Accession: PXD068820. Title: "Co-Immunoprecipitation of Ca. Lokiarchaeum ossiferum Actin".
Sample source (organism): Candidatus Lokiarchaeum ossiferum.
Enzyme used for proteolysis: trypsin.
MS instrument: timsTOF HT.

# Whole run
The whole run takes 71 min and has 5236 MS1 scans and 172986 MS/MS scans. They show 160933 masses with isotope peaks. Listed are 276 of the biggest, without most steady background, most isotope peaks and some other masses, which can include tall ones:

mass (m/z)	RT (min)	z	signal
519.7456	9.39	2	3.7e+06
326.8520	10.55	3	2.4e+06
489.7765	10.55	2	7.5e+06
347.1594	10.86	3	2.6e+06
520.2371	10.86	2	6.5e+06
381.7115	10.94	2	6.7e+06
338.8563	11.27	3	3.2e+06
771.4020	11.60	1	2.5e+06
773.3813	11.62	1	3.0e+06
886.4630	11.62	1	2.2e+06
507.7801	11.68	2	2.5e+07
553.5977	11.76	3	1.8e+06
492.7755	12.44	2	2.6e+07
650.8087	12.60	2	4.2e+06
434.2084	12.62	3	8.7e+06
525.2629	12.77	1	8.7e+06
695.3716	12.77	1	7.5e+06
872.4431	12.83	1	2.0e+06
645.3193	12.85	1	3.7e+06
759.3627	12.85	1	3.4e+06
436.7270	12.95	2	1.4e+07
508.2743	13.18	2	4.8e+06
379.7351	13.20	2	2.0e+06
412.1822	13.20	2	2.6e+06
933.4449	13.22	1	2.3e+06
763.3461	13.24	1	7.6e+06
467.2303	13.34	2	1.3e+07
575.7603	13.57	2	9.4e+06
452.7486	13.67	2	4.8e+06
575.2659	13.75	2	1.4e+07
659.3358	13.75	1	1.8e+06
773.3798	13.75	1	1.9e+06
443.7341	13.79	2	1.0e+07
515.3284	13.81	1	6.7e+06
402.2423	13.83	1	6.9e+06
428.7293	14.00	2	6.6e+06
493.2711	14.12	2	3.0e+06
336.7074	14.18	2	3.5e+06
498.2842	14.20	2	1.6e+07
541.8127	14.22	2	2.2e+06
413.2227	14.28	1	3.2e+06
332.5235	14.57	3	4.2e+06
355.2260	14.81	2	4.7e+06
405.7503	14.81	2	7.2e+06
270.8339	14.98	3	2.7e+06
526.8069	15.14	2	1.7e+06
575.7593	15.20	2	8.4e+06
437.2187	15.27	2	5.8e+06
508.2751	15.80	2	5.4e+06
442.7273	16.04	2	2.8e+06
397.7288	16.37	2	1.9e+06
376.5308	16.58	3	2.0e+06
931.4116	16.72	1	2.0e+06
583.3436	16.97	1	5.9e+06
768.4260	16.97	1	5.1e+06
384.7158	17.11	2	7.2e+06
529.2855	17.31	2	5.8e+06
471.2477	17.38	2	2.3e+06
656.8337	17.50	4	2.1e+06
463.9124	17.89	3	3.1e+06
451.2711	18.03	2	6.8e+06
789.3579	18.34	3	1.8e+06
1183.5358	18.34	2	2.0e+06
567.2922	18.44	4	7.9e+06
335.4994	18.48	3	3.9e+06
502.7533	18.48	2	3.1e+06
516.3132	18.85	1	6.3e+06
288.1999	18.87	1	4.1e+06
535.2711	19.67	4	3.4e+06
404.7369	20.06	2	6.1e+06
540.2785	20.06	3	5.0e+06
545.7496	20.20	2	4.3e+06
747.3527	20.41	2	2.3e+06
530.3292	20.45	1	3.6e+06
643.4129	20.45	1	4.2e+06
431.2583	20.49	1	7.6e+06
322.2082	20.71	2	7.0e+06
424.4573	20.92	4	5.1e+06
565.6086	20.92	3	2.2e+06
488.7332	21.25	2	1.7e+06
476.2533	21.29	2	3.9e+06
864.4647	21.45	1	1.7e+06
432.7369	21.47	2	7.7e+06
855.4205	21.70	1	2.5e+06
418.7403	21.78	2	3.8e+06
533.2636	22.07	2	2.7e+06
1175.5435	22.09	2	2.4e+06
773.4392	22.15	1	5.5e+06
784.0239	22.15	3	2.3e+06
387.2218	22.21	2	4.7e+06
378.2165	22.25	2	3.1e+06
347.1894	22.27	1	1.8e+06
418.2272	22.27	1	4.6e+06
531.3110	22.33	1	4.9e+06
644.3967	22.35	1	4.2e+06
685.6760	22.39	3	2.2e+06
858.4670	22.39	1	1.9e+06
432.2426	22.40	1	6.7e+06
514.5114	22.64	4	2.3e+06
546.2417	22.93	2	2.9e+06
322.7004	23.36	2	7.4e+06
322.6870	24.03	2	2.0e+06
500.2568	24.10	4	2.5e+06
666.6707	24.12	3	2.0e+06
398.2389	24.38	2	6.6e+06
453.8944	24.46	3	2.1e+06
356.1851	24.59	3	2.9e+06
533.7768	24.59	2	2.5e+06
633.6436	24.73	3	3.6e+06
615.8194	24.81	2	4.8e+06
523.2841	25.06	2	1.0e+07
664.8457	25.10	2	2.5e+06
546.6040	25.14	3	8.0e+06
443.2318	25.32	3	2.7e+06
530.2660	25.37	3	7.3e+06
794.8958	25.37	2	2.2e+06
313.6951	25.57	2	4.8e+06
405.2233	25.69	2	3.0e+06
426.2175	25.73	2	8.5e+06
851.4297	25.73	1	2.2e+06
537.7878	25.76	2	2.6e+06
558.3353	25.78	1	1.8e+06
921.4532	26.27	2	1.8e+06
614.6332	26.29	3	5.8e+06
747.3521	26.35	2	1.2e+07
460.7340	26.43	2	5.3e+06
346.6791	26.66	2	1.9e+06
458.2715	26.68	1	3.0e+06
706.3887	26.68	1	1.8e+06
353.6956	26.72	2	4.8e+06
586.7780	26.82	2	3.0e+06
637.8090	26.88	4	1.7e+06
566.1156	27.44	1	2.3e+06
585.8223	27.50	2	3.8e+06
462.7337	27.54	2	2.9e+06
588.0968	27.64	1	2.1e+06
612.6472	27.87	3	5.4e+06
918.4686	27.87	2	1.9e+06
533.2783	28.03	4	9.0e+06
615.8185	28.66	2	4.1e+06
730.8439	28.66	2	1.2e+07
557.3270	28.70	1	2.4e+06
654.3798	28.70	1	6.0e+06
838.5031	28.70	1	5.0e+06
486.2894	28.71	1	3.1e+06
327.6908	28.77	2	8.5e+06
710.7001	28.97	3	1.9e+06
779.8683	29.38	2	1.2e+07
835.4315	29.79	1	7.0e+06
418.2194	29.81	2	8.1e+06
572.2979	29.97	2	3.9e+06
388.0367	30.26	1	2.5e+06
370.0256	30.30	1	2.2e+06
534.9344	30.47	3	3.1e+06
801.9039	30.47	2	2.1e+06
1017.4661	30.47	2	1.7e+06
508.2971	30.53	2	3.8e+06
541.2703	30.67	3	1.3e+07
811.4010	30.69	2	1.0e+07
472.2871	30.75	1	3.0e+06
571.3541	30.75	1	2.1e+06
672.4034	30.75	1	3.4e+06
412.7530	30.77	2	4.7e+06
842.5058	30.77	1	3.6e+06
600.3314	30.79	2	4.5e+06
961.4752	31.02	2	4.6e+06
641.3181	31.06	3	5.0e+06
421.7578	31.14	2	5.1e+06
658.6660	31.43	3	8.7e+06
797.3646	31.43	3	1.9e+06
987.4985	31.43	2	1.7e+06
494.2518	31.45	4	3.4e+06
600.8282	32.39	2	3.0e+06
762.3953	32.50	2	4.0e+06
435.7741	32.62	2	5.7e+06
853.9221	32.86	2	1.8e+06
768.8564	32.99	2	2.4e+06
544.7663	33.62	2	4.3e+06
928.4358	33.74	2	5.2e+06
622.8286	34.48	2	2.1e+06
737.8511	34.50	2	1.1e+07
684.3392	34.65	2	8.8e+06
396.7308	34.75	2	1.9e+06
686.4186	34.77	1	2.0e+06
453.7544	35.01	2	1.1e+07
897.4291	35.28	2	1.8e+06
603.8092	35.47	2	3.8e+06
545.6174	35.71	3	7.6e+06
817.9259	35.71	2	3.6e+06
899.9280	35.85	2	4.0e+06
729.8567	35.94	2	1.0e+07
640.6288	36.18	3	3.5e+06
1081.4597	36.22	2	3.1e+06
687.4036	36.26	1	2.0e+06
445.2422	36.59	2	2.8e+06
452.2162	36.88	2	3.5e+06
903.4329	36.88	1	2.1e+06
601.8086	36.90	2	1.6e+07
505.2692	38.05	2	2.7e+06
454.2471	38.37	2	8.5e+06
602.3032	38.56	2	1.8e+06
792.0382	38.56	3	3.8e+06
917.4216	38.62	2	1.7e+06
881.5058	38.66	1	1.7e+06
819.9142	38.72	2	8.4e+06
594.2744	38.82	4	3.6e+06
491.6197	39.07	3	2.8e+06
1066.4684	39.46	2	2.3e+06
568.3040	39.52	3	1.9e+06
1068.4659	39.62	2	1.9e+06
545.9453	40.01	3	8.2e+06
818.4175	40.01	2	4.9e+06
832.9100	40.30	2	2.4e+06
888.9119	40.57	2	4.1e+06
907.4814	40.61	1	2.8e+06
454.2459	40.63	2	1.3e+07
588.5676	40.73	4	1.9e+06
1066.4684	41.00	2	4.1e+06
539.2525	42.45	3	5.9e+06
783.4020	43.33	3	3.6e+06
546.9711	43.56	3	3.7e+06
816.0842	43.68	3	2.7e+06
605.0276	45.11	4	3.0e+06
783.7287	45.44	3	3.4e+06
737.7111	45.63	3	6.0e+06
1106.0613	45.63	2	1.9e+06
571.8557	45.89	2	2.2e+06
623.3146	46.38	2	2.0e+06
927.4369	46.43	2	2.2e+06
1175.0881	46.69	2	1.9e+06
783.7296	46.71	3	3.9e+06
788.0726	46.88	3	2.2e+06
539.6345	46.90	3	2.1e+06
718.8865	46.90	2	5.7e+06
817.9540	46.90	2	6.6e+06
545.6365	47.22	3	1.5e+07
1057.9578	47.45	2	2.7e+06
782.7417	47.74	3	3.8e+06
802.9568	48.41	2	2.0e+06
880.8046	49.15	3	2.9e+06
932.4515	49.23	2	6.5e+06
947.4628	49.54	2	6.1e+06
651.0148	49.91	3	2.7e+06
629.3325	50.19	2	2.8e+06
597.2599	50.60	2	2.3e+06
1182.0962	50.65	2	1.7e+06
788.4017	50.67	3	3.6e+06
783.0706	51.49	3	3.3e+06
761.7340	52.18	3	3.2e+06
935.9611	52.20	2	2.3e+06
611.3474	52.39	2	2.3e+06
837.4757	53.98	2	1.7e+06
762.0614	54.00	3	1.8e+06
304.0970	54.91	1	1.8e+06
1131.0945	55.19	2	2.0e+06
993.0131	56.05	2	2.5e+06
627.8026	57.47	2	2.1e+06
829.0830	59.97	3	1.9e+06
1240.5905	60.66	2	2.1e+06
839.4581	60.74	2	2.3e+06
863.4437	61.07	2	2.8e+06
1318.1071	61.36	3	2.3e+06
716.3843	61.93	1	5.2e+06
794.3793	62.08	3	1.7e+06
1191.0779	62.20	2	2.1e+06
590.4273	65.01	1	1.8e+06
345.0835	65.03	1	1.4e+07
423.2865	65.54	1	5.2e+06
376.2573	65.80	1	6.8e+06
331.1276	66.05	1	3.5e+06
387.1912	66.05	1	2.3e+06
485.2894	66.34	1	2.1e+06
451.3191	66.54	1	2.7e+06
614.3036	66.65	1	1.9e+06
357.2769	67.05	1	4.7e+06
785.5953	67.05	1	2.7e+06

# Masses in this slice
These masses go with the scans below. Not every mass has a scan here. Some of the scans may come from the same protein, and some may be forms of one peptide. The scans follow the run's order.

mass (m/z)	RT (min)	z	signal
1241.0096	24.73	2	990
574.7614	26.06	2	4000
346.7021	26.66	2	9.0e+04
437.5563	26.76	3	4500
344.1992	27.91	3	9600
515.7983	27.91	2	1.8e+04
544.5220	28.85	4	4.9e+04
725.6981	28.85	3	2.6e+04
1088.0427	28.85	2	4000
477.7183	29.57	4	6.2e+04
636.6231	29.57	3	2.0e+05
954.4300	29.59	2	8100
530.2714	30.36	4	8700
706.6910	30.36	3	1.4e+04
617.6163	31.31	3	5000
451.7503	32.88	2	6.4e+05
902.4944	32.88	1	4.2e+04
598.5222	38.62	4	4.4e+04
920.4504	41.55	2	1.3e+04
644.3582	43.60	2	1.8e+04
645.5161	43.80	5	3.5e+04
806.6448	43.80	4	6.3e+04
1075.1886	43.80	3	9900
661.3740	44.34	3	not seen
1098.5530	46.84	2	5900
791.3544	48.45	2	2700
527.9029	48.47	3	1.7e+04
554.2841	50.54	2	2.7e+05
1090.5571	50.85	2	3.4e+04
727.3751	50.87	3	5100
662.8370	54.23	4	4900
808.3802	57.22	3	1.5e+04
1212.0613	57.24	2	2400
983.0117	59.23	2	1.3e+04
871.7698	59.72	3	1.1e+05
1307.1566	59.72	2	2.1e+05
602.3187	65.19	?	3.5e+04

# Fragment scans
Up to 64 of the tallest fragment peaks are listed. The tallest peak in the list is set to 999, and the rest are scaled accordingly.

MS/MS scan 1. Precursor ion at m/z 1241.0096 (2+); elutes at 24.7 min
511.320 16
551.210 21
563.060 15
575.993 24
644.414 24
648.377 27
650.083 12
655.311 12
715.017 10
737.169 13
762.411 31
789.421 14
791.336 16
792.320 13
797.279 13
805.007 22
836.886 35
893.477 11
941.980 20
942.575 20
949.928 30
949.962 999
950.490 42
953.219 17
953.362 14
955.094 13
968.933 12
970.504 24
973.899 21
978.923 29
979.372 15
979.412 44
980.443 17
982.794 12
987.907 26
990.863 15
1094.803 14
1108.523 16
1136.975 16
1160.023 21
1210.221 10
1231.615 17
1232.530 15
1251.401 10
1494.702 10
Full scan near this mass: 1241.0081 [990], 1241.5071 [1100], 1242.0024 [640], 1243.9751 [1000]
Match: unknown

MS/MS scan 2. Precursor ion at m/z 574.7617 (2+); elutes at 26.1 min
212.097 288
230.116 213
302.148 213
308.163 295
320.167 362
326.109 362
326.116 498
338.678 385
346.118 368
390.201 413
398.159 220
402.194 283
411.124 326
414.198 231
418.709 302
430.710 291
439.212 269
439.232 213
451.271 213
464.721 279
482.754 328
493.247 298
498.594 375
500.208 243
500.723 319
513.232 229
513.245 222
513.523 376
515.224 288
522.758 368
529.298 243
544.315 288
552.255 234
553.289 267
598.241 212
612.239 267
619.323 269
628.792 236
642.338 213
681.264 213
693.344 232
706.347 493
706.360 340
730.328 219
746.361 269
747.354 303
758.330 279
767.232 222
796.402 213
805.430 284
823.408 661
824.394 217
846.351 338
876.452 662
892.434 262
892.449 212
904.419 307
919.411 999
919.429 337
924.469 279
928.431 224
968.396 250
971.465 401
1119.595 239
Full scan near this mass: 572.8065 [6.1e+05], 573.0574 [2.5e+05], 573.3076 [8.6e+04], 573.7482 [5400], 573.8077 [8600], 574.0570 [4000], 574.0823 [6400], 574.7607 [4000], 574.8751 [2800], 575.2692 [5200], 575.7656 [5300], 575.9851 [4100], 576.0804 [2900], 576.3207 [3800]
Match: no confident match

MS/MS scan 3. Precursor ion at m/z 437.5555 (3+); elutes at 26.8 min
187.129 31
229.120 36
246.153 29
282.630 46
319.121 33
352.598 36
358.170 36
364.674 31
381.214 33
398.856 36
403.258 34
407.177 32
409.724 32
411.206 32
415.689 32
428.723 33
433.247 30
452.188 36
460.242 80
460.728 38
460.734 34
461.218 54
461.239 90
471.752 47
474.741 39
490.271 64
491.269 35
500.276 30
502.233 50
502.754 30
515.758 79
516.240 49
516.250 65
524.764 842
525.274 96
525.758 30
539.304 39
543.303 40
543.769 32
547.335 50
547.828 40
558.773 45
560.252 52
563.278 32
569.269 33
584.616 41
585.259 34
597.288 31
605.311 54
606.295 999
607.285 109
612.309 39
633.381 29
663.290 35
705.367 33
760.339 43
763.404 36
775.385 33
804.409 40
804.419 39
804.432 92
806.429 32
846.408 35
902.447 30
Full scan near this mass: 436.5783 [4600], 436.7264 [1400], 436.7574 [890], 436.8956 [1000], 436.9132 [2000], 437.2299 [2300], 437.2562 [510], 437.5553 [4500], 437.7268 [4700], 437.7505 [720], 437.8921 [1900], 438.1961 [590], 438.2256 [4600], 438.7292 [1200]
Match: VYETGRDMLAR - near certain
From: Glutamyl-tRNA(Gln) amidotransferase subunit D (gatD, A0ABY6HUC2)
Fragment ions: 246.153 y2 +AR, 490.271 y4 +ML, 605.311 y5 +D, 381.214 y6++ +R, 409.724 y7++ +G, 460.242 y8++ +T, 524.764 y9++ +E, 606.295 y10++ +Y, 902.447 y8-NH3, 515.758 y9-H2O++, 516.250 y9-NH3++, 597.288 y10-H2O++, 560.252 b10-NH3++

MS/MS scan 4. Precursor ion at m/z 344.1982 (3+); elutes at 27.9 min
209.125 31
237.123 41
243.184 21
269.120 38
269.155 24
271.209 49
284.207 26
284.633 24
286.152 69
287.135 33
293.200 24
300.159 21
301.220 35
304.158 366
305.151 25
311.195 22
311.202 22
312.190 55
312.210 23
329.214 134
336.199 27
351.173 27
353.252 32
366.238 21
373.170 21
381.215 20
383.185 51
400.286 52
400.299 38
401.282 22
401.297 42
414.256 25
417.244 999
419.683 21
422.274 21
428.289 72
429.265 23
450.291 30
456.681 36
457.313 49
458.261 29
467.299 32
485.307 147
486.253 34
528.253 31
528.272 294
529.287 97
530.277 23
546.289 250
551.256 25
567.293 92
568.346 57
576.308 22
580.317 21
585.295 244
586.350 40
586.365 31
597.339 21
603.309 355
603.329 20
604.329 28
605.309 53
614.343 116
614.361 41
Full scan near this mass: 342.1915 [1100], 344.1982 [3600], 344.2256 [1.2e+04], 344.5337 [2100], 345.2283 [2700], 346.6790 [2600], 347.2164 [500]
Match: KLSVGELER - very likely
From: Glutamate dehydrogenase (NEF87_004432, A0ABY6HZ48)
Fragment ions: 304.158 y2 +ER, 417.244 y3 +L, 209.125 y3++, 546.289 y4 +E, 603.309 y5 +G, 329.214 b3 +KLS, 428.289 b4 +V, 485.307 b5 +G, 614.343 b6 +E, 286.152 y2-H2O, 287.135 y2-NH3, 528.272 y4-H2O, 585.295 y5-H2O, 311.202 b3-H2O, 312.190 b3-NH3, 467.299 b5-H2O, 301.220 a3, 457.313 a5, 586.350 a6, 373.170 internal SVGE

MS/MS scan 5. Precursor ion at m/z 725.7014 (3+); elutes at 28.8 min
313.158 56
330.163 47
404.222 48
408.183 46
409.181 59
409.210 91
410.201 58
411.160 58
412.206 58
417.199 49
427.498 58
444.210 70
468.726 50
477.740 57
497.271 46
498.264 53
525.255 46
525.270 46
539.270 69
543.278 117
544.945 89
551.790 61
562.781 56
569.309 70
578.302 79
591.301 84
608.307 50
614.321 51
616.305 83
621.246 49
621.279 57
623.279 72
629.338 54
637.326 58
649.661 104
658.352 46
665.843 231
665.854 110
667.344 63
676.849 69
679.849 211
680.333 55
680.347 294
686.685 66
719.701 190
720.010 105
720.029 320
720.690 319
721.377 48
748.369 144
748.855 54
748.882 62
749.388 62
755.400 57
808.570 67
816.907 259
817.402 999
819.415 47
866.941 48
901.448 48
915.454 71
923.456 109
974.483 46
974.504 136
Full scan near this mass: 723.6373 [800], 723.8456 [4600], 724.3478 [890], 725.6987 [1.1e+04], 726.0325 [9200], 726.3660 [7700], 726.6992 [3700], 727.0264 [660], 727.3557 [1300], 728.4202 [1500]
Match: EVTNVHGSGIGLGHPVGC(+57.02)TGAR - very likely
From: 3-ketoacyl-CoA thiolase (NEF87_001581, A0ABY6HP46)
Fragment ions: 404.222 y4, 621.279 y6 +GC(+57.02), 817.402 y8 +PV, 409.210 y8++, 477.740 y9++ +H, 562.781 y11++ +LG, 591.301 y12++ +G, 748.369 y16++, 816.907 y17++ +H, 923.456 y19++ +NV, 649.661 y20+++ +T, 330.163 b3 +EVT, 444.210 b4 +N, 543.278 b5 +V, 680.333 b6 +H, 679.849 b14++, 468.726 y9-H2O++, 667.344 y14-H2O++, 525.270 b5-H2O, 719.701 prec-H2O+++, 720.029 prec-NH3+++, 680.347 b14++ M+1

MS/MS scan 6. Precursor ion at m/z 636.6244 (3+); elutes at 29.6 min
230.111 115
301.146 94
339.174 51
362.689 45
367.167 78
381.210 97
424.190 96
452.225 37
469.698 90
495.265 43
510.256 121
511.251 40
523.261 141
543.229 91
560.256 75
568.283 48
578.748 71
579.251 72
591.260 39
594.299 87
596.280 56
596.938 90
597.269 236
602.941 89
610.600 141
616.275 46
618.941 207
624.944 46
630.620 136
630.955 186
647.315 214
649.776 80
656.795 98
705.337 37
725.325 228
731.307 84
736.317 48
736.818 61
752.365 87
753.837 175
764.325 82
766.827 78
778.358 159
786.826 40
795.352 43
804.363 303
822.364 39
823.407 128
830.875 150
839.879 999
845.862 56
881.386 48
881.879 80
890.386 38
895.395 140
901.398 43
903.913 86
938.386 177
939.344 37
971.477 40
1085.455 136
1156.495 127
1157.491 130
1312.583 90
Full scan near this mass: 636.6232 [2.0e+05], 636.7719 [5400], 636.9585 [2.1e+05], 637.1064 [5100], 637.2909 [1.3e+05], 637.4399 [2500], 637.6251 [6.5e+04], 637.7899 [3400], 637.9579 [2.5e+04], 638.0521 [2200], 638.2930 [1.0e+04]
Match: TQATGHGVAFC(+57.02)MHEYAK - near certain
From: Glutamate dehydrogenase (NEF87_004432, A0ABY6HZ48)
Fragment ions: 381.210 y3 +YAK, 510.256 y4 +E, 647.315 y5 +H, 778.358 y6 +M, 938.386 y7 +C(+57.02), 469.698 y7++, 1085.455 y8 +F, 543.229 y8++, 1156.495 y9 +A, 578.748 y9++, 1312.583 y11 +GV, 656.795 y11++, 725.325 y12++ +H, 753.837 y13++ +G, 804.363 y14++ +T, 839.879 y15++ +A, 560.256 y15+++, 903.913 y16++ +Q, 602.941 y16+++, 230.111 b2 +TQ, 596.280 b6, 752.365 b8 +GV, 823.407 b9 +A, 764.325 b14++, 845.862 b15++ +Y, 881.386 b16++ +A, 795.352 y14-H2O++, 830.875 y15-H2O++, 895.395 y16-NH3++, 579.251 b6-NH3, 568.283 a6, 630.620 prec-H2O+++, 630.955 prec-NH3+++, 1157.491 y9 M+1

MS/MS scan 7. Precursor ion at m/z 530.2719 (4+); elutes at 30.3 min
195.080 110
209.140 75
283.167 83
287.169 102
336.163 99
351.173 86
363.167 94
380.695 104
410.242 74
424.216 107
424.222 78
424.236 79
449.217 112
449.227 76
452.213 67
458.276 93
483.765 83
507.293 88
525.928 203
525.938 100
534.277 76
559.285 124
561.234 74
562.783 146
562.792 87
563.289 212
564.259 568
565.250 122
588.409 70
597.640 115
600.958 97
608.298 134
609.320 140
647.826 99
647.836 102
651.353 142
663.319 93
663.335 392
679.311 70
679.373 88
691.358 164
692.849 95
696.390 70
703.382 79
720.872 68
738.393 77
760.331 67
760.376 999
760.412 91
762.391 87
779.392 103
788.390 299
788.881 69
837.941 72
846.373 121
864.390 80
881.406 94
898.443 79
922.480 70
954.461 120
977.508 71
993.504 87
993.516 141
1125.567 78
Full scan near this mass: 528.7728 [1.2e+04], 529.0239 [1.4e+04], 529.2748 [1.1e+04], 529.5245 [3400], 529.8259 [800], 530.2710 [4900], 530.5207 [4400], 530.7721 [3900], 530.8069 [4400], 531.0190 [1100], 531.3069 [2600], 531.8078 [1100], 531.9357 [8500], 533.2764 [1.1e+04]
Compared with scan 5, the neutral mass is about 57.02 Da lighter. Shifted by that mass, divided by the ion's charge: that scan's y6 to 564.259, y8 to 760.376, y8++ to 380.695, y9++ to 449.217, y11++ to 534.277.
Match: EVTNVHGSGIGLGHPVGCTGAR - near certain
From: 3-ketoacyl-CoA thiolase (NEF87_001581, A0ABY6HP46)
Fragment ions: 564.259 y6, 663.319 y7 +V, 760.376 y8 +P, 380.695 y8++, 449.217 y9++ +H, 954.461 y10 +G, 534.277 y11++ +L, 562.783 y12++ +G, 647.836 y14++ +GI, 691.358 y15++ +S, 788.390 y17++ +HG, 525.928 y17+++, 837.941 y18++ +V, 881.406 b9, 779.392 y17-H2O++, 864.390 b9-NH3

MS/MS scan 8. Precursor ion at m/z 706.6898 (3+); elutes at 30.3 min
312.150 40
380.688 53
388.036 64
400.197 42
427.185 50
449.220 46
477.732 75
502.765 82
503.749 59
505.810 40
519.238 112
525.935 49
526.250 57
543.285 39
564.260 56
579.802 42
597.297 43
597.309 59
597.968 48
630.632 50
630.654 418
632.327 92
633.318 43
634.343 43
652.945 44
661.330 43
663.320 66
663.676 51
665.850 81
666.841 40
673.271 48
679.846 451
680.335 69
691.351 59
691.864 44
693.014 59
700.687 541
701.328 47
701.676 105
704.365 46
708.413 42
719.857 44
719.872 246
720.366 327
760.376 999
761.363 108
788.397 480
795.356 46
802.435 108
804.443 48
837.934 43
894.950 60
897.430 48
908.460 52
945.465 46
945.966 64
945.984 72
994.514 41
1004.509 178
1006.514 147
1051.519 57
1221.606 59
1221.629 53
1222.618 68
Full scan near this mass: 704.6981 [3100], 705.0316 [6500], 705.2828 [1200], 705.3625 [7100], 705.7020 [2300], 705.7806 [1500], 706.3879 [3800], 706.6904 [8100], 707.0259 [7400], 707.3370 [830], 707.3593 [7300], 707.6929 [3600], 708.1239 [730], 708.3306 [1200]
Same neutral mass as scan 7, in a different charge state and at about the same time. The peaks in common include scan 7's y6, y7, y8, y8++, y9++, y15++, y17++ and y18++.
Match: EVTNVHGSGIGLGHPVGCTGAR - near certain
From: 3-ketoacyl-CoA thiolase (NEF87_001581, A0ABY6HP46)
Fragment ions: 564.260 y6, 663.320 y7 +V, 760.376 y8 +P, 380.688 y8++, 897.430 y9 +H, 449.220 y9++, 477.732 y10++ +G, 691.351 y15++, 719.872 y16++ +G, 788.397 y17++ +H, 837.934 y18++ +V, 894.950 y19++ +N, 945.465 y20++ +T, 630.654 y20+++, 663.676 y21+++ +V, 543.285 b5, 680.335 b6 +H, 994.514 b10, 1051.519 b11 +G, 1221.629 b13 +LG, 679.846 b14++ +H, 908.460 b19++, 312.150 b3-H2O, 427.185 b4-NH3, 526.250 b5-NH3, 719.857 b15-NH3++, 700.687 prec-H2O+++, 945.966 y20++ M+1

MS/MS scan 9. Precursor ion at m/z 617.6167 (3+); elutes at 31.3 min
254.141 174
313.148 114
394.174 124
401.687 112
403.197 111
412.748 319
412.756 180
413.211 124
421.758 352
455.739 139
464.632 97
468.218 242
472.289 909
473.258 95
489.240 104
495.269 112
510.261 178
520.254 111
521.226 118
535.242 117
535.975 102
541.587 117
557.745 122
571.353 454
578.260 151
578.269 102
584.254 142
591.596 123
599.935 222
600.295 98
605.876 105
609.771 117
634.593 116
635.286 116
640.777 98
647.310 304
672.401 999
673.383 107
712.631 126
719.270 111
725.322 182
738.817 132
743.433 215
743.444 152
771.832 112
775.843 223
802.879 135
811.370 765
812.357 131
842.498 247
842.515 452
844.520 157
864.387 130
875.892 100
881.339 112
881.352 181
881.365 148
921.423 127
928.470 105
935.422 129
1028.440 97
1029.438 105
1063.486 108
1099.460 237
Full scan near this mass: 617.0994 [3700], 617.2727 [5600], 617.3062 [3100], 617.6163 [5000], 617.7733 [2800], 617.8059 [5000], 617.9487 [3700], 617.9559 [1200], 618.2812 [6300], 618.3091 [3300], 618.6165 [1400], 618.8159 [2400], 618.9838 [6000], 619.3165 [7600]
Compared with scan 6, the neutral mass is about 57.02 Da lighter. Recurring here: scan 6's y4 and y5. Moved by the same mass, divided by the ion's charge: scan 6's y7 to 881.365, y8 to 1028.440, y9 to 1099.460, y13++ to 725.322, y14++ to 775.843.
Match: TQATGHGVAFCMHEYAK - near certain
From: Glutamate dehydrogenase (NEF87_004432, A0ABY6HZ48)
Fragment ions: 510.261 y4, 647.310 y5 +H, 881.365 y7 +CM, 1028.440 y8 +F, 1099.460 y9 +A, 725.322 y13++, 775.843 y14++ +T, 811.370 y15++ +A, 578.269 b6-H2O, 635.286 b7-H2O, 403.197 b9-H2O++, 1029.438 y8 M+1

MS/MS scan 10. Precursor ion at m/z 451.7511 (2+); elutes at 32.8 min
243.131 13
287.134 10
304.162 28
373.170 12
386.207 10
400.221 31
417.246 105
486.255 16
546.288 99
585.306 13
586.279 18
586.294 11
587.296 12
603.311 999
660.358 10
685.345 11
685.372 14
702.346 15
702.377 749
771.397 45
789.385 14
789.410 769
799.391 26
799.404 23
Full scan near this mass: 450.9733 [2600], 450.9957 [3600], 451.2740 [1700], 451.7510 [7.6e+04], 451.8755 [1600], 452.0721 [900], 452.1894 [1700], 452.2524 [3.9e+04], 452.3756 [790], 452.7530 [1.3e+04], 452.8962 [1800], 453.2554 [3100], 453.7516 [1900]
Relative to scan 4, this peptide measures about 128.09 Da lighter. Shared peaks include scan 4's y2, y3, y4 and y5. Shifted by that mass: that scan's b6 to 486.255 (b5 here).
Match: LSVGELER - near certain
From: Glutamate dehydrogenase (NEF87_004432, A0ABY6HZ48)
Fragment ions: 304.162 y2 +ER, 417.246 y3 +L, 546.288 y4 +E, 603.311 y5 +G, 702.377 y6 +V, 789.410 y7 +S, 486.255 b5, 287.134 y2-NH3, 400.221 y3-NH3, 586.279 y5-NH3, 685.345 y6-NH3, 771.397 y7-H2O, 386.207 y7-H2O++, 373.170 internal SVGE

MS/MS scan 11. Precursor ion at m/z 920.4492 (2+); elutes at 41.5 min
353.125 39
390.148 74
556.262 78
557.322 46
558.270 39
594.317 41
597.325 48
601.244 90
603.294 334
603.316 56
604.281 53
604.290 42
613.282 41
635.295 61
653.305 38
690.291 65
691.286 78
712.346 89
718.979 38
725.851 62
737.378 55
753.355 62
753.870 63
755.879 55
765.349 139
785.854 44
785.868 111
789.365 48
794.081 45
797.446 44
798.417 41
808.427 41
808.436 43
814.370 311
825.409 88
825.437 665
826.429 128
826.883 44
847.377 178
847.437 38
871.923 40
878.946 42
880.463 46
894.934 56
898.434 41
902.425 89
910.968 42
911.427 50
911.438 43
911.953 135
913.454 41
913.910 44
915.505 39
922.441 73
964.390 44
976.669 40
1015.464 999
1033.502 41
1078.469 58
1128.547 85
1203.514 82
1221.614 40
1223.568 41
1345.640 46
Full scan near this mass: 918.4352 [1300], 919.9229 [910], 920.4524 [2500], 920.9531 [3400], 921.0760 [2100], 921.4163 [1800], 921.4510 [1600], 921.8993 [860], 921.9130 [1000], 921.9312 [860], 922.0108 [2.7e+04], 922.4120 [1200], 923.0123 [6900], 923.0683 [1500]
Match: VIGPETDIPAPDMNTGGR - very likely
From: Glutamate dehydrogenase (NEF87_004432, A0ABY6HZ48)
Fragment ions: 635.295 y6, 847.377 y8 +PD, 1015.464 y10 +PA, 1128.547 y11 +I, 785.868 y15++, 814.370 y16++ +G, 597.325 b6, 712.346 b7 +D, 825.437 b8 +I, 556.262 y11-NH3++, 613.282 y12-H2O++, 797.446 a8, 911.438 prec-H2O++

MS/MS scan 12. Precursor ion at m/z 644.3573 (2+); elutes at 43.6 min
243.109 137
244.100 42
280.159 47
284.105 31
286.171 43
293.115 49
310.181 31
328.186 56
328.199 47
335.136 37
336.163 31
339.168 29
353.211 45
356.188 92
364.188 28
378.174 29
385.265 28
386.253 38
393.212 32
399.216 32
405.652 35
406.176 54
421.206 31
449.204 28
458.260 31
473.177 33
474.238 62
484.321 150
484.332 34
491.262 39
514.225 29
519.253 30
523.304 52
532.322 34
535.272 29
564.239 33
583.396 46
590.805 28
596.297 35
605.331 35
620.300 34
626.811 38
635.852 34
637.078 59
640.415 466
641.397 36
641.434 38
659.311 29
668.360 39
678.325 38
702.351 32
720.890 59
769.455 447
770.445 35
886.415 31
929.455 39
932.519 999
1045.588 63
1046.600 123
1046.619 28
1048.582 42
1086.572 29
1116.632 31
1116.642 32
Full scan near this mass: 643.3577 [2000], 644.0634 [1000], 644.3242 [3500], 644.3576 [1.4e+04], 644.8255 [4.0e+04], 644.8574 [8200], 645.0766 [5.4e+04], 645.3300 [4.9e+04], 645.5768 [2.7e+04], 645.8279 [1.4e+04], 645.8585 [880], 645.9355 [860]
Match: GNAIYEGVVLPR - near certain
From: Glutamyl-tRNA(Gln) amidotransferase subunit D (gatD, A0ABY6HUC2)
Fragment ions: 484.321 y4, 583.396 y5 +V, 640.415 y6 +G, 769.455 y7 +E, 932.519 y8 +Y, 1045.588 y9 +I, 523.304 y9++, 1116.642 y10 +A, 243.109 b3 +GNA, 356.188 b4 +I, 519.253 b5 +Y, 339.168 b4-NH3, 886.415 b9-NH3, 328.199 a4, 491.262 a5, 635.852 prec-NH3++, 293.115 internal YE, 449.204 internal YEGV

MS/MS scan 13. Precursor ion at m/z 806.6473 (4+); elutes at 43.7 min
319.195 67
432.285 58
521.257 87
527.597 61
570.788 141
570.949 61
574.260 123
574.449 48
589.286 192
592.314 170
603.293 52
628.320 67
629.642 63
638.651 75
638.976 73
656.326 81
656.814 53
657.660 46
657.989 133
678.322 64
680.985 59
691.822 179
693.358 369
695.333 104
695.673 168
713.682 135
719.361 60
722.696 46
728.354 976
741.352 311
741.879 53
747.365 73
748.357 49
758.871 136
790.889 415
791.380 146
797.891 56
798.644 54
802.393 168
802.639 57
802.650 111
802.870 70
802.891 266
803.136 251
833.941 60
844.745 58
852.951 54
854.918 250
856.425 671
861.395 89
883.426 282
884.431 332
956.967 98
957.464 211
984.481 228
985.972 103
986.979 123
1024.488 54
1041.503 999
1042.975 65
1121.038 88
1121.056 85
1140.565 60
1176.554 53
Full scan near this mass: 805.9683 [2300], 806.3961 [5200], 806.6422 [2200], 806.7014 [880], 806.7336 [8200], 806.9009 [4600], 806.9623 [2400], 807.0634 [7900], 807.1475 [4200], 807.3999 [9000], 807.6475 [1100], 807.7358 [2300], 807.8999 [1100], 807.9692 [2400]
Match: RHNMKPEEC(+57.02)TVVVQGFGNVGQYTC(+57.02)LTAK - near certain
From: Glutamate dehydrogenase (NEF87_004432, A0ABY6HZ48)
Fragment ions: 319.195 y3 +TAK, 432.285 y4 +L, 592.314 y5 +C(+57.02), 693.358 y6 +T, 856.425 y7 +Y, 984.481 y8 +Q, 1041.503 y9 +G, 521.257 y9++, 1140.565 y10 +V, 570.788 y10++, 656.326 y12++ +GN, 691.822 b11++, 741.352 b12++ +V, 790.889 b13++ +V, 527.597 b13+++, 854.918 b14++ +Q, 883.426 b15++ +G, 589.286 b15+++, 956.967 b16++ +F, 695.333 b18+++ +GN, 728.354 b19+++ +V, 747.365 b20+++ +G, 1024.488 y9-NH3, 802.393 prec-NH3++++, 695.673 b18+++ M+1, 802.639 prec-NH3++++ M+1, 802.650 prec-NH3++++ M+1, 957.464 b16++ M+1

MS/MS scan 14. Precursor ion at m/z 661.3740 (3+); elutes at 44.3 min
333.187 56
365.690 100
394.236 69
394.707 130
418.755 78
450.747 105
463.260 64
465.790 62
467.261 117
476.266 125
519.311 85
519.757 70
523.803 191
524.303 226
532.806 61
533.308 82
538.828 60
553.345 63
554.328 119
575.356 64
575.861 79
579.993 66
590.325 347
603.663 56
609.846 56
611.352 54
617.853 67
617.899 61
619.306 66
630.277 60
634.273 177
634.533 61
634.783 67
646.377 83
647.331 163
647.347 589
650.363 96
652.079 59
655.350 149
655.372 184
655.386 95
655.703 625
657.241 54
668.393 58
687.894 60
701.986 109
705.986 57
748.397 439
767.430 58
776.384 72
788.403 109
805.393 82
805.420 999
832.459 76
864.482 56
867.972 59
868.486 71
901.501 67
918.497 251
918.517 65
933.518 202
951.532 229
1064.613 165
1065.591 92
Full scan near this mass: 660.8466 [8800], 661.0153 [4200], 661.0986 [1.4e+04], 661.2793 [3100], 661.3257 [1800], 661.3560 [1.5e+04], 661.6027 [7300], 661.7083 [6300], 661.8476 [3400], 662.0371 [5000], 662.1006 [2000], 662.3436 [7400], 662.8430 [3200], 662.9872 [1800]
Match: TKPNLPNVSLLGTGGTVASR - near certain
From: Glutamyl-tRNA(Gln) amidotransferase subunit D (gatD, A0ABY6HUC2)
Fragment ions: 333.187 y3 +ASR, 533.308 y5 +TV, 590.325 y6 +G, 647.347 y7 +G, 748.397 y8 +T, 805.420 y9 +G, 918.497 y10 +L, 554.328 b5, 864.482 b8 +PNV, 951.532 b9 +S, 476.266 b9++, 1064.613 b10 +L, 532.806 b10++, 617.853 b12++ +LG, 668.393 b13++ +T, 365.690 y8-H2O++, 788.403 y9-NH3, 450.747 y10-H2O++, 867.972 y18-H2O++, 868.486 y18-NH3++, 933.518 b9-H2O, 467.261 b9-H2O++, 523.803 b10-H2O++, 524.303 b10-NH3++, 687.894 b14-H2O++, 767.430 b16-NH3++, 655.372 prec-H2O+++, 655.703 prec-NH3+++

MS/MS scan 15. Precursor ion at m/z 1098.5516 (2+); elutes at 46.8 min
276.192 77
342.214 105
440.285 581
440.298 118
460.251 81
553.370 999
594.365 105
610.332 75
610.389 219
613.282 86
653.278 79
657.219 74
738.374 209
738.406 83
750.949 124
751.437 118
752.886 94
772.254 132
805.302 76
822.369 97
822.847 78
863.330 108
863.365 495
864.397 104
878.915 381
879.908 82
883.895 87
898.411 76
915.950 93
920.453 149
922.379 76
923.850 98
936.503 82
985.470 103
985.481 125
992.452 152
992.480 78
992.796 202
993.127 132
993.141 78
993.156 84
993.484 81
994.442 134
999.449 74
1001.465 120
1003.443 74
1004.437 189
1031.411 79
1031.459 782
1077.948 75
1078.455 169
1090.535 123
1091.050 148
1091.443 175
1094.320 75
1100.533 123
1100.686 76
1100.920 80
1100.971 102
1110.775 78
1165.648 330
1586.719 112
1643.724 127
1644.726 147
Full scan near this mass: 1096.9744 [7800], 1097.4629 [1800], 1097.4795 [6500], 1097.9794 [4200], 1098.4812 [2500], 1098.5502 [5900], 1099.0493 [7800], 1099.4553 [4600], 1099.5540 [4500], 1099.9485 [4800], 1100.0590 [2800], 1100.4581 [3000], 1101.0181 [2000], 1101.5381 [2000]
Match: IINVIGPETDIPAPDM(+15.99)NTGGR - likely; IINVIGPETDIPAP(+15.99)DMNTGGR - long shot
From: Glutamate dehydrogenase (NEF87_004432, A0ABY6HZ48)
Fragment ions for the leading candidate: 863.365 y8, 1031.459 y10 +PA, 1586.719 y15, 1643.724 y16 +G, 822.369 y16++, 878.915 y17++ +I, 985.470 y19++ +NV, 440.285 b4, 553.370 b5 +I, 610.389 b6 +G, 1165.648 b11, 1644.726 y16 M+1

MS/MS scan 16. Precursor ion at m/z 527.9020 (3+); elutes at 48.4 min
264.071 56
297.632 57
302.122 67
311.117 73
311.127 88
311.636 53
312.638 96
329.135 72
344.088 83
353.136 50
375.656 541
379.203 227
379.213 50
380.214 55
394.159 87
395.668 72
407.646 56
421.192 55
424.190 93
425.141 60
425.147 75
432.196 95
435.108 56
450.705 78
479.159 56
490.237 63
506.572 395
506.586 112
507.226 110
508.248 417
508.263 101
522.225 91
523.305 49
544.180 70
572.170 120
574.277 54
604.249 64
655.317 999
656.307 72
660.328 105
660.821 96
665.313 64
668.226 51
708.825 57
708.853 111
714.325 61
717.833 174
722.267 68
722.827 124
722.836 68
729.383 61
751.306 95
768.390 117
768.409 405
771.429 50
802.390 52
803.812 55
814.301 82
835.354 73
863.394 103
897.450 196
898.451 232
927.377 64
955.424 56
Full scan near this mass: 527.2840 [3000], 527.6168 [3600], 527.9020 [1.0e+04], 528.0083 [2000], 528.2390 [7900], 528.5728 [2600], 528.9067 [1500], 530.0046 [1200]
Match: M(+15.99)DDGHLEIFEGFR - near certain
From: Glutamate dehydrogenase (NEF87_004432, A0ABY6HZ48)
Fragment ions: 379.213 y3 +GFR, 508.248 y4 +E, 655.317 y5 +F, 768.409 y6 +I, 897.450 y7 +E, 660.328 y11++, 717.833 y12++ +D, 572.170 b5, 814.301 b7 +LE, 927.377 b8 +I, 490.237 y4-H2O, 708.825 y12-H2O++, 544.180 a5, 506.572 prec-CH4SO+++, 522.225 prec-NH3+++, 425.141 internal DDGH

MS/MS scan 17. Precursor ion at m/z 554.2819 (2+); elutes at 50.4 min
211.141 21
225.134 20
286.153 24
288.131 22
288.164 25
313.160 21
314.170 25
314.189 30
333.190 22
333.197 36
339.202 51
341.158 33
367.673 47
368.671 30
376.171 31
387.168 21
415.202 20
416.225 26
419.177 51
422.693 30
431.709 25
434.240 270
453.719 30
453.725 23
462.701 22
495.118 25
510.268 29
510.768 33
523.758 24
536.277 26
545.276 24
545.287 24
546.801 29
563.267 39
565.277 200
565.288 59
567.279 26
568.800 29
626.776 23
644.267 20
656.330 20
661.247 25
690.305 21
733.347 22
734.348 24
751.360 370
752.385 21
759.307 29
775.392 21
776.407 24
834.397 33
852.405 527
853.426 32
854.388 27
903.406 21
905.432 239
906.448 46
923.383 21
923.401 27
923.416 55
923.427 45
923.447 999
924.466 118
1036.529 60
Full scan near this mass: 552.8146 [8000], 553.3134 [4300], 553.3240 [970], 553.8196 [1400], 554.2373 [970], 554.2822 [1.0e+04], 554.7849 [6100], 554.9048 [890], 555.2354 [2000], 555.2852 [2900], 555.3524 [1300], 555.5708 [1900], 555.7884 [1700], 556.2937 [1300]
Match: ALATWMTWK - near certain
From: Glutamate dehydrogenase (NEF87_004432, A0ABY6HZ48)
Fragment ions: 333.190 y2 +WK, 434.240 y3 +T, 565.277 y4 +M, 751.360 y5 +W, 852.405 y6 +T, 923.447 y7 +A, 1036.529 y8 +L, 775.392 b7, 416.225 y3-H2O, 733.347 y5-H2O, 367.673 y5-NH3++, 834.397 y6-H2O, 905.432 y7-H2O, 453.719 y7-NH3++, 339.202 b4-H2O, 656.330 b6-H2O, 545.276 prec-H2O++, 419.177 internal TWM

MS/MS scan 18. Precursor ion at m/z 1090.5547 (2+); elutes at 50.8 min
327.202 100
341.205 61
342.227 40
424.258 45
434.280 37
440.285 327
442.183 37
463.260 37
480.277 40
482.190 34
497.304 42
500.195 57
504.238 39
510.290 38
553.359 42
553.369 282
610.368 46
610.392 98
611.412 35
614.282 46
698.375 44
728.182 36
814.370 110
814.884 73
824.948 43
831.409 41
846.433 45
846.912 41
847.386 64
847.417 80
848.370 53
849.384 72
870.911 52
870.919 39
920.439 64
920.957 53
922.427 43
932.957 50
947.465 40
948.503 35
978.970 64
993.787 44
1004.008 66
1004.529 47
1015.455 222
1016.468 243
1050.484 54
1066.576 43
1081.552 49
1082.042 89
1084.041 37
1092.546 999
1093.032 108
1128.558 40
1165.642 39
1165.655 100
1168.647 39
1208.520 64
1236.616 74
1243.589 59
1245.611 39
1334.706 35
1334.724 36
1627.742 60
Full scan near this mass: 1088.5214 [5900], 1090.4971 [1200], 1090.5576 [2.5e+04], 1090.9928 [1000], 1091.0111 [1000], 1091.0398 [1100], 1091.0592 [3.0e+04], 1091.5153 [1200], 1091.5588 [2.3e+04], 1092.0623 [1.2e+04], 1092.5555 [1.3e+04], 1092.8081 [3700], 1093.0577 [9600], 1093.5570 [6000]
Relative to scan 11, this peptide measures about 340.21 Da heavier. Recurring here: that scan's y8, y10, y11 and y16++. Moved by the same mass: that scan's b8 to 1165.642 (b11 here).
Match: IINVIGPETDIPAPDMNTGGR - very likely
From: Glutamate dehydrogenase (NEF87_004432, A0ABY6HZ48)
Fragment ions: 847.386 y8, 1015.455 y10 +PA, 1128.558 y11 +I, 1243.589 y12 +D, 1627.742 y16, 814.370 y16++, 870.911 y17++ +I, 920.439 y18++ +V, 440.285 b4, 553.369 b5 +I, 610.392 b6 +G, 1165.642 b11, 1081.552 prec-H2O++, 1082.042 prec-NH3++, 327.202 internal INV

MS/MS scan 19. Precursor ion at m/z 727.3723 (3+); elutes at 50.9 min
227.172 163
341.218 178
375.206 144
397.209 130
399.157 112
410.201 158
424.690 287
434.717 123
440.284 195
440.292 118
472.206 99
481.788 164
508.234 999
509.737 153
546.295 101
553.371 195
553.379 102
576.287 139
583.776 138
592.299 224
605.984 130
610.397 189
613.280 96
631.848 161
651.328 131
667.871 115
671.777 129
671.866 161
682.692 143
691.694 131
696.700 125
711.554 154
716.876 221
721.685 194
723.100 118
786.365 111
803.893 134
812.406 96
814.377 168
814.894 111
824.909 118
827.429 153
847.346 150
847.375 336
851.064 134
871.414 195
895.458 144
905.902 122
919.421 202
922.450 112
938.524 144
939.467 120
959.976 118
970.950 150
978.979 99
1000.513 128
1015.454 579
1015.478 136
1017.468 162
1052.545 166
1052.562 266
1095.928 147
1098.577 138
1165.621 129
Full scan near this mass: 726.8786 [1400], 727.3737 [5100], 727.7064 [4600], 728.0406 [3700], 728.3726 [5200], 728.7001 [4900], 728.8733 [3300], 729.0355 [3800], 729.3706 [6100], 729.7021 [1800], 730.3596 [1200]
The same neutral mass as scan 18, in a different charge state and at about the same time. Shared peaks include that scan's b4, b5, b6, y8, y10 and y16++.
Match: IINVIGPETDIPAPDMNTGGR - very likely
From: Glutamate dehydrogenase (NEF87_004432, A0ABY6HZ48)
Fragment ions: 847.375 y8, 1015.454 y10 +PA, 508.234 y10++, 814.377 y16++, 227.172 b2 +II, 341.218 b3 +N, 440.284 b4 +V, 553.371 b5 +I, 610.397 b6 +G, 1052.562 b10, 613.280 y12-H2O++, 721.685 prec-NH3+++, 397.209 internal IGPE

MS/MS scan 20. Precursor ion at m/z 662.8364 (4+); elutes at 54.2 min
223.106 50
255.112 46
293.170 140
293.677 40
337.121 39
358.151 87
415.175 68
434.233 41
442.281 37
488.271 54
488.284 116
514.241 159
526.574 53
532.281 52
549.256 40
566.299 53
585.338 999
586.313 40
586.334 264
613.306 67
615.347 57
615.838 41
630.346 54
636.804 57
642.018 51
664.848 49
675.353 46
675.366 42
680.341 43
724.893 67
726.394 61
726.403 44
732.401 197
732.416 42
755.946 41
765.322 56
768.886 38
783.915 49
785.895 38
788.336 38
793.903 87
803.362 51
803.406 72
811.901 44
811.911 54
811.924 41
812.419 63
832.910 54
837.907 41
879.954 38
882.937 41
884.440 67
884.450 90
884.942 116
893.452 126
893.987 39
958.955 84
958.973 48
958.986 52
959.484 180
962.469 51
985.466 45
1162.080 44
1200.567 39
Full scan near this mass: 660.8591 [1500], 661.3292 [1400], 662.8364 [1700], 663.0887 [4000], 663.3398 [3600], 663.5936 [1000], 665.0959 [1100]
Match: GYHGVVITGTGLGHVSSYMFPALER - near certain
From: Glutamyl-tRNA(Gln) amidotransferase subunit D (gatD, A0ABY6HUC2)
Fragment ions: 488.284 y4, 585.338 y5 +P, 293.170 y5++, 732.401 y6 +F, 1200.567 y10, 882.937 y16++, 358.151 b3 +GYH, 415.175 b4 +G, 514.241 b5 +V, 613.306 b6 +V, 726.394 b7 +I, 884.450 b9 +TG, 675.353 b14++, 724.893 b15++ +V, 811.924 b17++ +SS, 893.452 b18++ +Y, 958.973 b19++ +M, 884.440 b18-H2O++, 812.419 b17++ M+1, 884.942 b18-H2O++ M+1

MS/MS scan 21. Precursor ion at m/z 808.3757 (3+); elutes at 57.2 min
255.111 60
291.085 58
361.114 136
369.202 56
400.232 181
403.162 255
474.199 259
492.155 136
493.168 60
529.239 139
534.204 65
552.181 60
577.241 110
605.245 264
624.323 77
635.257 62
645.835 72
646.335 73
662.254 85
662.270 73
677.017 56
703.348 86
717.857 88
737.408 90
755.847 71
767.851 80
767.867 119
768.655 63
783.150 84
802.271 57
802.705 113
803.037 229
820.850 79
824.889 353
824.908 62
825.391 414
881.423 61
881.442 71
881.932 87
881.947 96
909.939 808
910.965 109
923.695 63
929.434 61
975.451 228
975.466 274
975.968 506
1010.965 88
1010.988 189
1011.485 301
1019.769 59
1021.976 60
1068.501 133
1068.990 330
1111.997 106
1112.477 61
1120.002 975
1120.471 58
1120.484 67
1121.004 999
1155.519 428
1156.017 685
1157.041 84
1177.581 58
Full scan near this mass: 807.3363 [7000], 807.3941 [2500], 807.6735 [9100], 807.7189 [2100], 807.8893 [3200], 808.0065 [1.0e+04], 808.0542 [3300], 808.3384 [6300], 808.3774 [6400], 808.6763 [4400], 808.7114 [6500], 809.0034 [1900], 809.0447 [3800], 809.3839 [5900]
Match: IACDAMGINEDIYNYLSHPQR - near certain
From: Glutamate dehydrogenase (NEF87_004432, A0ABY6HZ48)
Fragment ions: 400.232 y3 +PQR, 624.323 y5 +SH, 737.408 y6 +L, 369.202 y6++, 1177.581 y9 +YNY, 645.835 y10++ +I, 703.348 y11++ +D, 767.867 y12++ +E, 824.889 y13++ +N, 881.423 y14++ +I, 909.939 y15++ +G, 975.466 y16++ +M, 1010.988 y17++ +A, 1068.501 y18++ +D, 1120.002 y19++ +C, 1155.519 y20++ +A, 403.162 b4, 474.199 b5 +A, 605.245 b6 +M, 662.270 b7 +G, 802.705 prec-NH3+++, 646.335 y10++ M+1, 803.037 prec-NH3+++ M+1, 825.391 y13++ M+1, 881.932 y14++ M+1, 975.968 y16++ M+1, 1011.485 y17++ M+1, 1156.017 y20++ M+1

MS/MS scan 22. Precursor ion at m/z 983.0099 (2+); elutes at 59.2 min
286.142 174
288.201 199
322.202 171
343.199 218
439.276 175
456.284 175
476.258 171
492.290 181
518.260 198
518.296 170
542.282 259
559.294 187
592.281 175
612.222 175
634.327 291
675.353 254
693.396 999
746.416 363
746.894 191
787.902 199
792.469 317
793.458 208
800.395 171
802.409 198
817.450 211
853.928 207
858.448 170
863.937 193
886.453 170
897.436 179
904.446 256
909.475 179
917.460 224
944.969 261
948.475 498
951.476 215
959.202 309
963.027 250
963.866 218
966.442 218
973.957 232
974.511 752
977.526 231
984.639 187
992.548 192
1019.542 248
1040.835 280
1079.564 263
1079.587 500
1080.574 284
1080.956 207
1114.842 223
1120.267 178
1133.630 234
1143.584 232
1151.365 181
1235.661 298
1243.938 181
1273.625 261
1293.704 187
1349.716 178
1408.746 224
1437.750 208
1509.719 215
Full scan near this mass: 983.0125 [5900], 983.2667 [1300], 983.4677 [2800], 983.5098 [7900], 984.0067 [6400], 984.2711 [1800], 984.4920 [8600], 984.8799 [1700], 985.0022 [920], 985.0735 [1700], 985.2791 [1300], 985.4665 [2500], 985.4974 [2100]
Match: GLATLCGGGGVSEAVYLERL - near certain
From: 3-ketoacyl-CoA thiolase (NEF87_001581, A0ABY6HP46)
Fragment ions: 288.201 y2 +RL, 693.396 y5 +YLE, 792.469 y6 +V, 992.548 y8 +EA, 1079.564 y9 +S, 1235.661 y11 +GV, 1349.716 y13 +GG, 675.353 y13++, 1509.719 y15 +CG, 343.199 b4, 456.284 b5 +L, 559.294 b6 +C, 886.453 b11, 917.460 b19++, 853.928 y17-NH3++, 974.511 prec-NH3++, 1080.574 y9 M+1

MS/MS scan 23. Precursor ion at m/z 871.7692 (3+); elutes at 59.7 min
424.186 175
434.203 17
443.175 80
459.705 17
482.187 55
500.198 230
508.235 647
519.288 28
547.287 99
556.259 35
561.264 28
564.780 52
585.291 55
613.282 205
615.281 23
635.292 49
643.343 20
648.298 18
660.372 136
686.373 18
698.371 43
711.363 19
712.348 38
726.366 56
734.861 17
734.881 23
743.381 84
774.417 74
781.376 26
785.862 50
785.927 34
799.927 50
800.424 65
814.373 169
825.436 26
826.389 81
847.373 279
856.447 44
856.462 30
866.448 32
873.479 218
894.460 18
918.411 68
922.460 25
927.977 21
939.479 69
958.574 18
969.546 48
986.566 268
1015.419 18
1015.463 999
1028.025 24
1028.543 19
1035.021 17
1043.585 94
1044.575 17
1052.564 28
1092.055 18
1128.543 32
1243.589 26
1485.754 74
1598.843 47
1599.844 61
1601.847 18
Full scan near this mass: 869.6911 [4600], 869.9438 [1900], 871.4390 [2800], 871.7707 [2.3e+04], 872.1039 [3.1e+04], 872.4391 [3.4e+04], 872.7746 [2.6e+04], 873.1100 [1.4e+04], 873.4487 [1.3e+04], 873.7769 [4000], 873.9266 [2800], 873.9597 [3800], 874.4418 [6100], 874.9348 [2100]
Relative to scan 19, the neutral mass is about 433.19 Da heavier. The peaks in common include that scan's y8, y10, y10++ and y16++. Shifted by that mass: that scan's b2 to 660.372 (b6 here), b3 to 774.417 (b7 here), b4 to 873.479 (b8 here), b5 to 986.566 (b9 here), b6 to 1043.585 (b10 here).
Match: FTANIINVIGPETDIPAPDMNTGGR - near certain
From: Glutamate dehydrogenase (NEF87_004432, A0ABY6HZ48)
Fragment ions: 635.292 y6, 847.373 y8 +PD, 424.186 y8++, 918.411 y9 +A, 459.705 y9++, 1015.463 y10 +P, 508.235 y10++, 1128.543 y11 +I, 564.780 y11++, 785.862 y15++, 814.373 y16++ +G, 434.203 b4, 547.287 b5 +I, 660.372 b6 +I, 774.417 b7 +N, 873.479 b8 +V, 986.566 b9 +I, 1043.585 b10 +G, 1485.754 b14, 1598.843 b15 +I, 556.259 y11-NH3++, 613.282 y12-H2O++, 643.343 b6-NH3, 856.462 b8-NH3, 969.546 b9-NH3, 958.574 a9, 443.175 internal PETD, 1599.844 b15 M+1

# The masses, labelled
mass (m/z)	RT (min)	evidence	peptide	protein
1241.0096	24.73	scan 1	unknown	-
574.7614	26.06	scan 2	unknown	-
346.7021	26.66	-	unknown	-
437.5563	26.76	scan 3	VYETGRDMLAR	gatD
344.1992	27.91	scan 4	KLSVGELER	Glutamate dehydrogenase (A0ABY6HZ48)
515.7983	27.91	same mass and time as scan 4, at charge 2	KLSVGELER	Glutamate dehydrogenase (A0ABY6HZ48)
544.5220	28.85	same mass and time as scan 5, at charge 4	EVTNVHGSGIGLGHPVGC(+57.02)TGAR	3-ketoacyl-CoA thiolase (A0ABY6HP46)
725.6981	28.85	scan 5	EVTNVHGSGIGLGHPVGC(+57.02)TGAR	3-ketoacyl-CoA thiolase (A0ABY6HP46)
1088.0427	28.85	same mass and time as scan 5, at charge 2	EVTNVHGSGIGLGHPVGC(+57.02)TGAR	3-ketoacyl-CoA thiolase (A0ABY6HP46)
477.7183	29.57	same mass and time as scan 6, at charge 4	TQATGHGVAFC(+57.02)MHEYAK	Glutamate dehydrogenase (A0ABY6HZ48)
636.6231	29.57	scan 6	TQATGHGVAFC(+57.02)MHEYAK	Glutamate dehydrogenase (A0ABY6HZ48)
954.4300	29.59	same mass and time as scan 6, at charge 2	TQATGHGVAFC(+57.02)MHEYAK	Glutamate dehydrogenase (A0ABY6HZ48)
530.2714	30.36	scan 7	EVTNVHGSGIGLGHPVGCTGAR	3-ketoacyl-CoA thiolase (A0ABY6HP46)
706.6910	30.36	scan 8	EVTNVHGSGIGLGHPVGCTGAR	3-ketoacyl-CoA thiolase (A0ABY6HP46)
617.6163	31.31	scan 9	TQATGHGVAFCMHEYAK	Glutamate dehydrogenase (A0ABY6HZ48)
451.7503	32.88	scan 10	LSVGELER	Glutamate dehydrogenase (A0ABY6HZ48)
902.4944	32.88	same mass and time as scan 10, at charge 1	LSVGELER	Glutamate dehydrogenase (A0ABY6HZ48)
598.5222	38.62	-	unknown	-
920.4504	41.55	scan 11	VIGPETDIPAPDMNTGGR	Glutamate dehydrogenase (A0ABY6HZ48)
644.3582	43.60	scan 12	GNAIYEGVVLPR	gatD
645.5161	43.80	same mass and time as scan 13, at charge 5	RHNMKPEEC(+57.02)TVVVQGFGNVGQYTC(+57.02)LTAK	Glutamate dehydrogenase (A0ABY6HZ48)
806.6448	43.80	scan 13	RHNMKPEEC(+57.02)TVVVQGFGNVGQYTC(+57.02)LTAK	Glutamate dehydrogenase (A0ABY6HZ48)
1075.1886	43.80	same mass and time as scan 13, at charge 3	RHNMKPEEC(+57.02)TVVVQGFGNVGQYTC(+57.02)LTAK	Glutamate dehydrogenase (A0ABY6HZ48)
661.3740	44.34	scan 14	TKPNLPNVSLLGTGGTVASR	gatD
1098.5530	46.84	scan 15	IINVIGPETDIPAPDM(+15.99)NTGGR (site uncertain)	Glutamate dehydrogenase (A0ABY6HZ48)
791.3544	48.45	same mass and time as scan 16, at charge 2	M(+15.99)DDGHLEIFEGFR	Glutamate dehydrogenase (A0ABY6HZ48)
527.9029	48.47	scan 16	M(+15.99)DDGHLEIFEGFR	Glutamate dehydrogenase (A0ABY6HZ48)
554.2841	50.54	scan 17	ALATWMTWK	Glutamate dehydrogenase (A0ABY6HZ48)
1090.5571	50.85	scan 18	IINVIGPETDIPAPDMNTGGR	Glutamate dehydrogenase (A0ABY6HZ48)
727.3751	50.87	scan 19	IINVIGPETDIPAPDMNTGGR	Glutamate dehydrogenase (A0ABY6HZ48)
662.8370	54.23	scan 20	GYHGVVITGTGLGHVSSYMFPALER	gatD
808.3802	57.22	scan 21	IACDAMGINEDIYNYLSHPQR	Glutamate dehydrogenase (A0ABY6HZ48)
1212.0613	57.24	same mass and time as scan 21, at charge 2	IACDAMGINEDIYNYLSHPQR	Glutamate dehydrogenase (A0ABY6HZ48)
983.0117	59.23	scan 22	GLATLCGGGGVSEAVYLERL	3-ketoacyl-CoA thiolase (A0ABY6HP46)
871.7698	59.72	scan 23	FTANIINVIGPETDIPAPDMNTGGR	Glutamate dehydrogenase (A0ABY6HZ48)
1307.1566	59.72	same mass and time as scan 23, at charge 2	FTANIINVIGPETDIPAPDMNTGGR	Glutamate dehydrogenase (A0ABY6HZ48)
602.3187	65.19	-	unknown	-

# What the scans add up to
- Scans 3, 12, 14 and 20: 4 peptides of Glutamyl-tRNA(Gln) amidotransferase subunit D (gatD, A0ABY6HUC2). These scans cover residues 38-49, 97-116, 340-364 and 387-397 of its 475 residues.
- Scans 4, 6, 9, 10, 11, 13, 15, 16, 17, 18, 19, 21 and 23: 10 peptides of Glutamate dehydrogenase (NEF87_004432, A0ABY6HZ48). These scans cover residues 17-37, 47-59, 86-94, 115-123, 128-152 and 187-231 of its 418 residues.
- Scans 5, 7, 8 and 22: 2 peptides of 3-ketoacyl-CoA thiolase (NEF87_001581, A0ABY6HP46). These scans cover residues 421-442 and 459-478 of its 478 residues.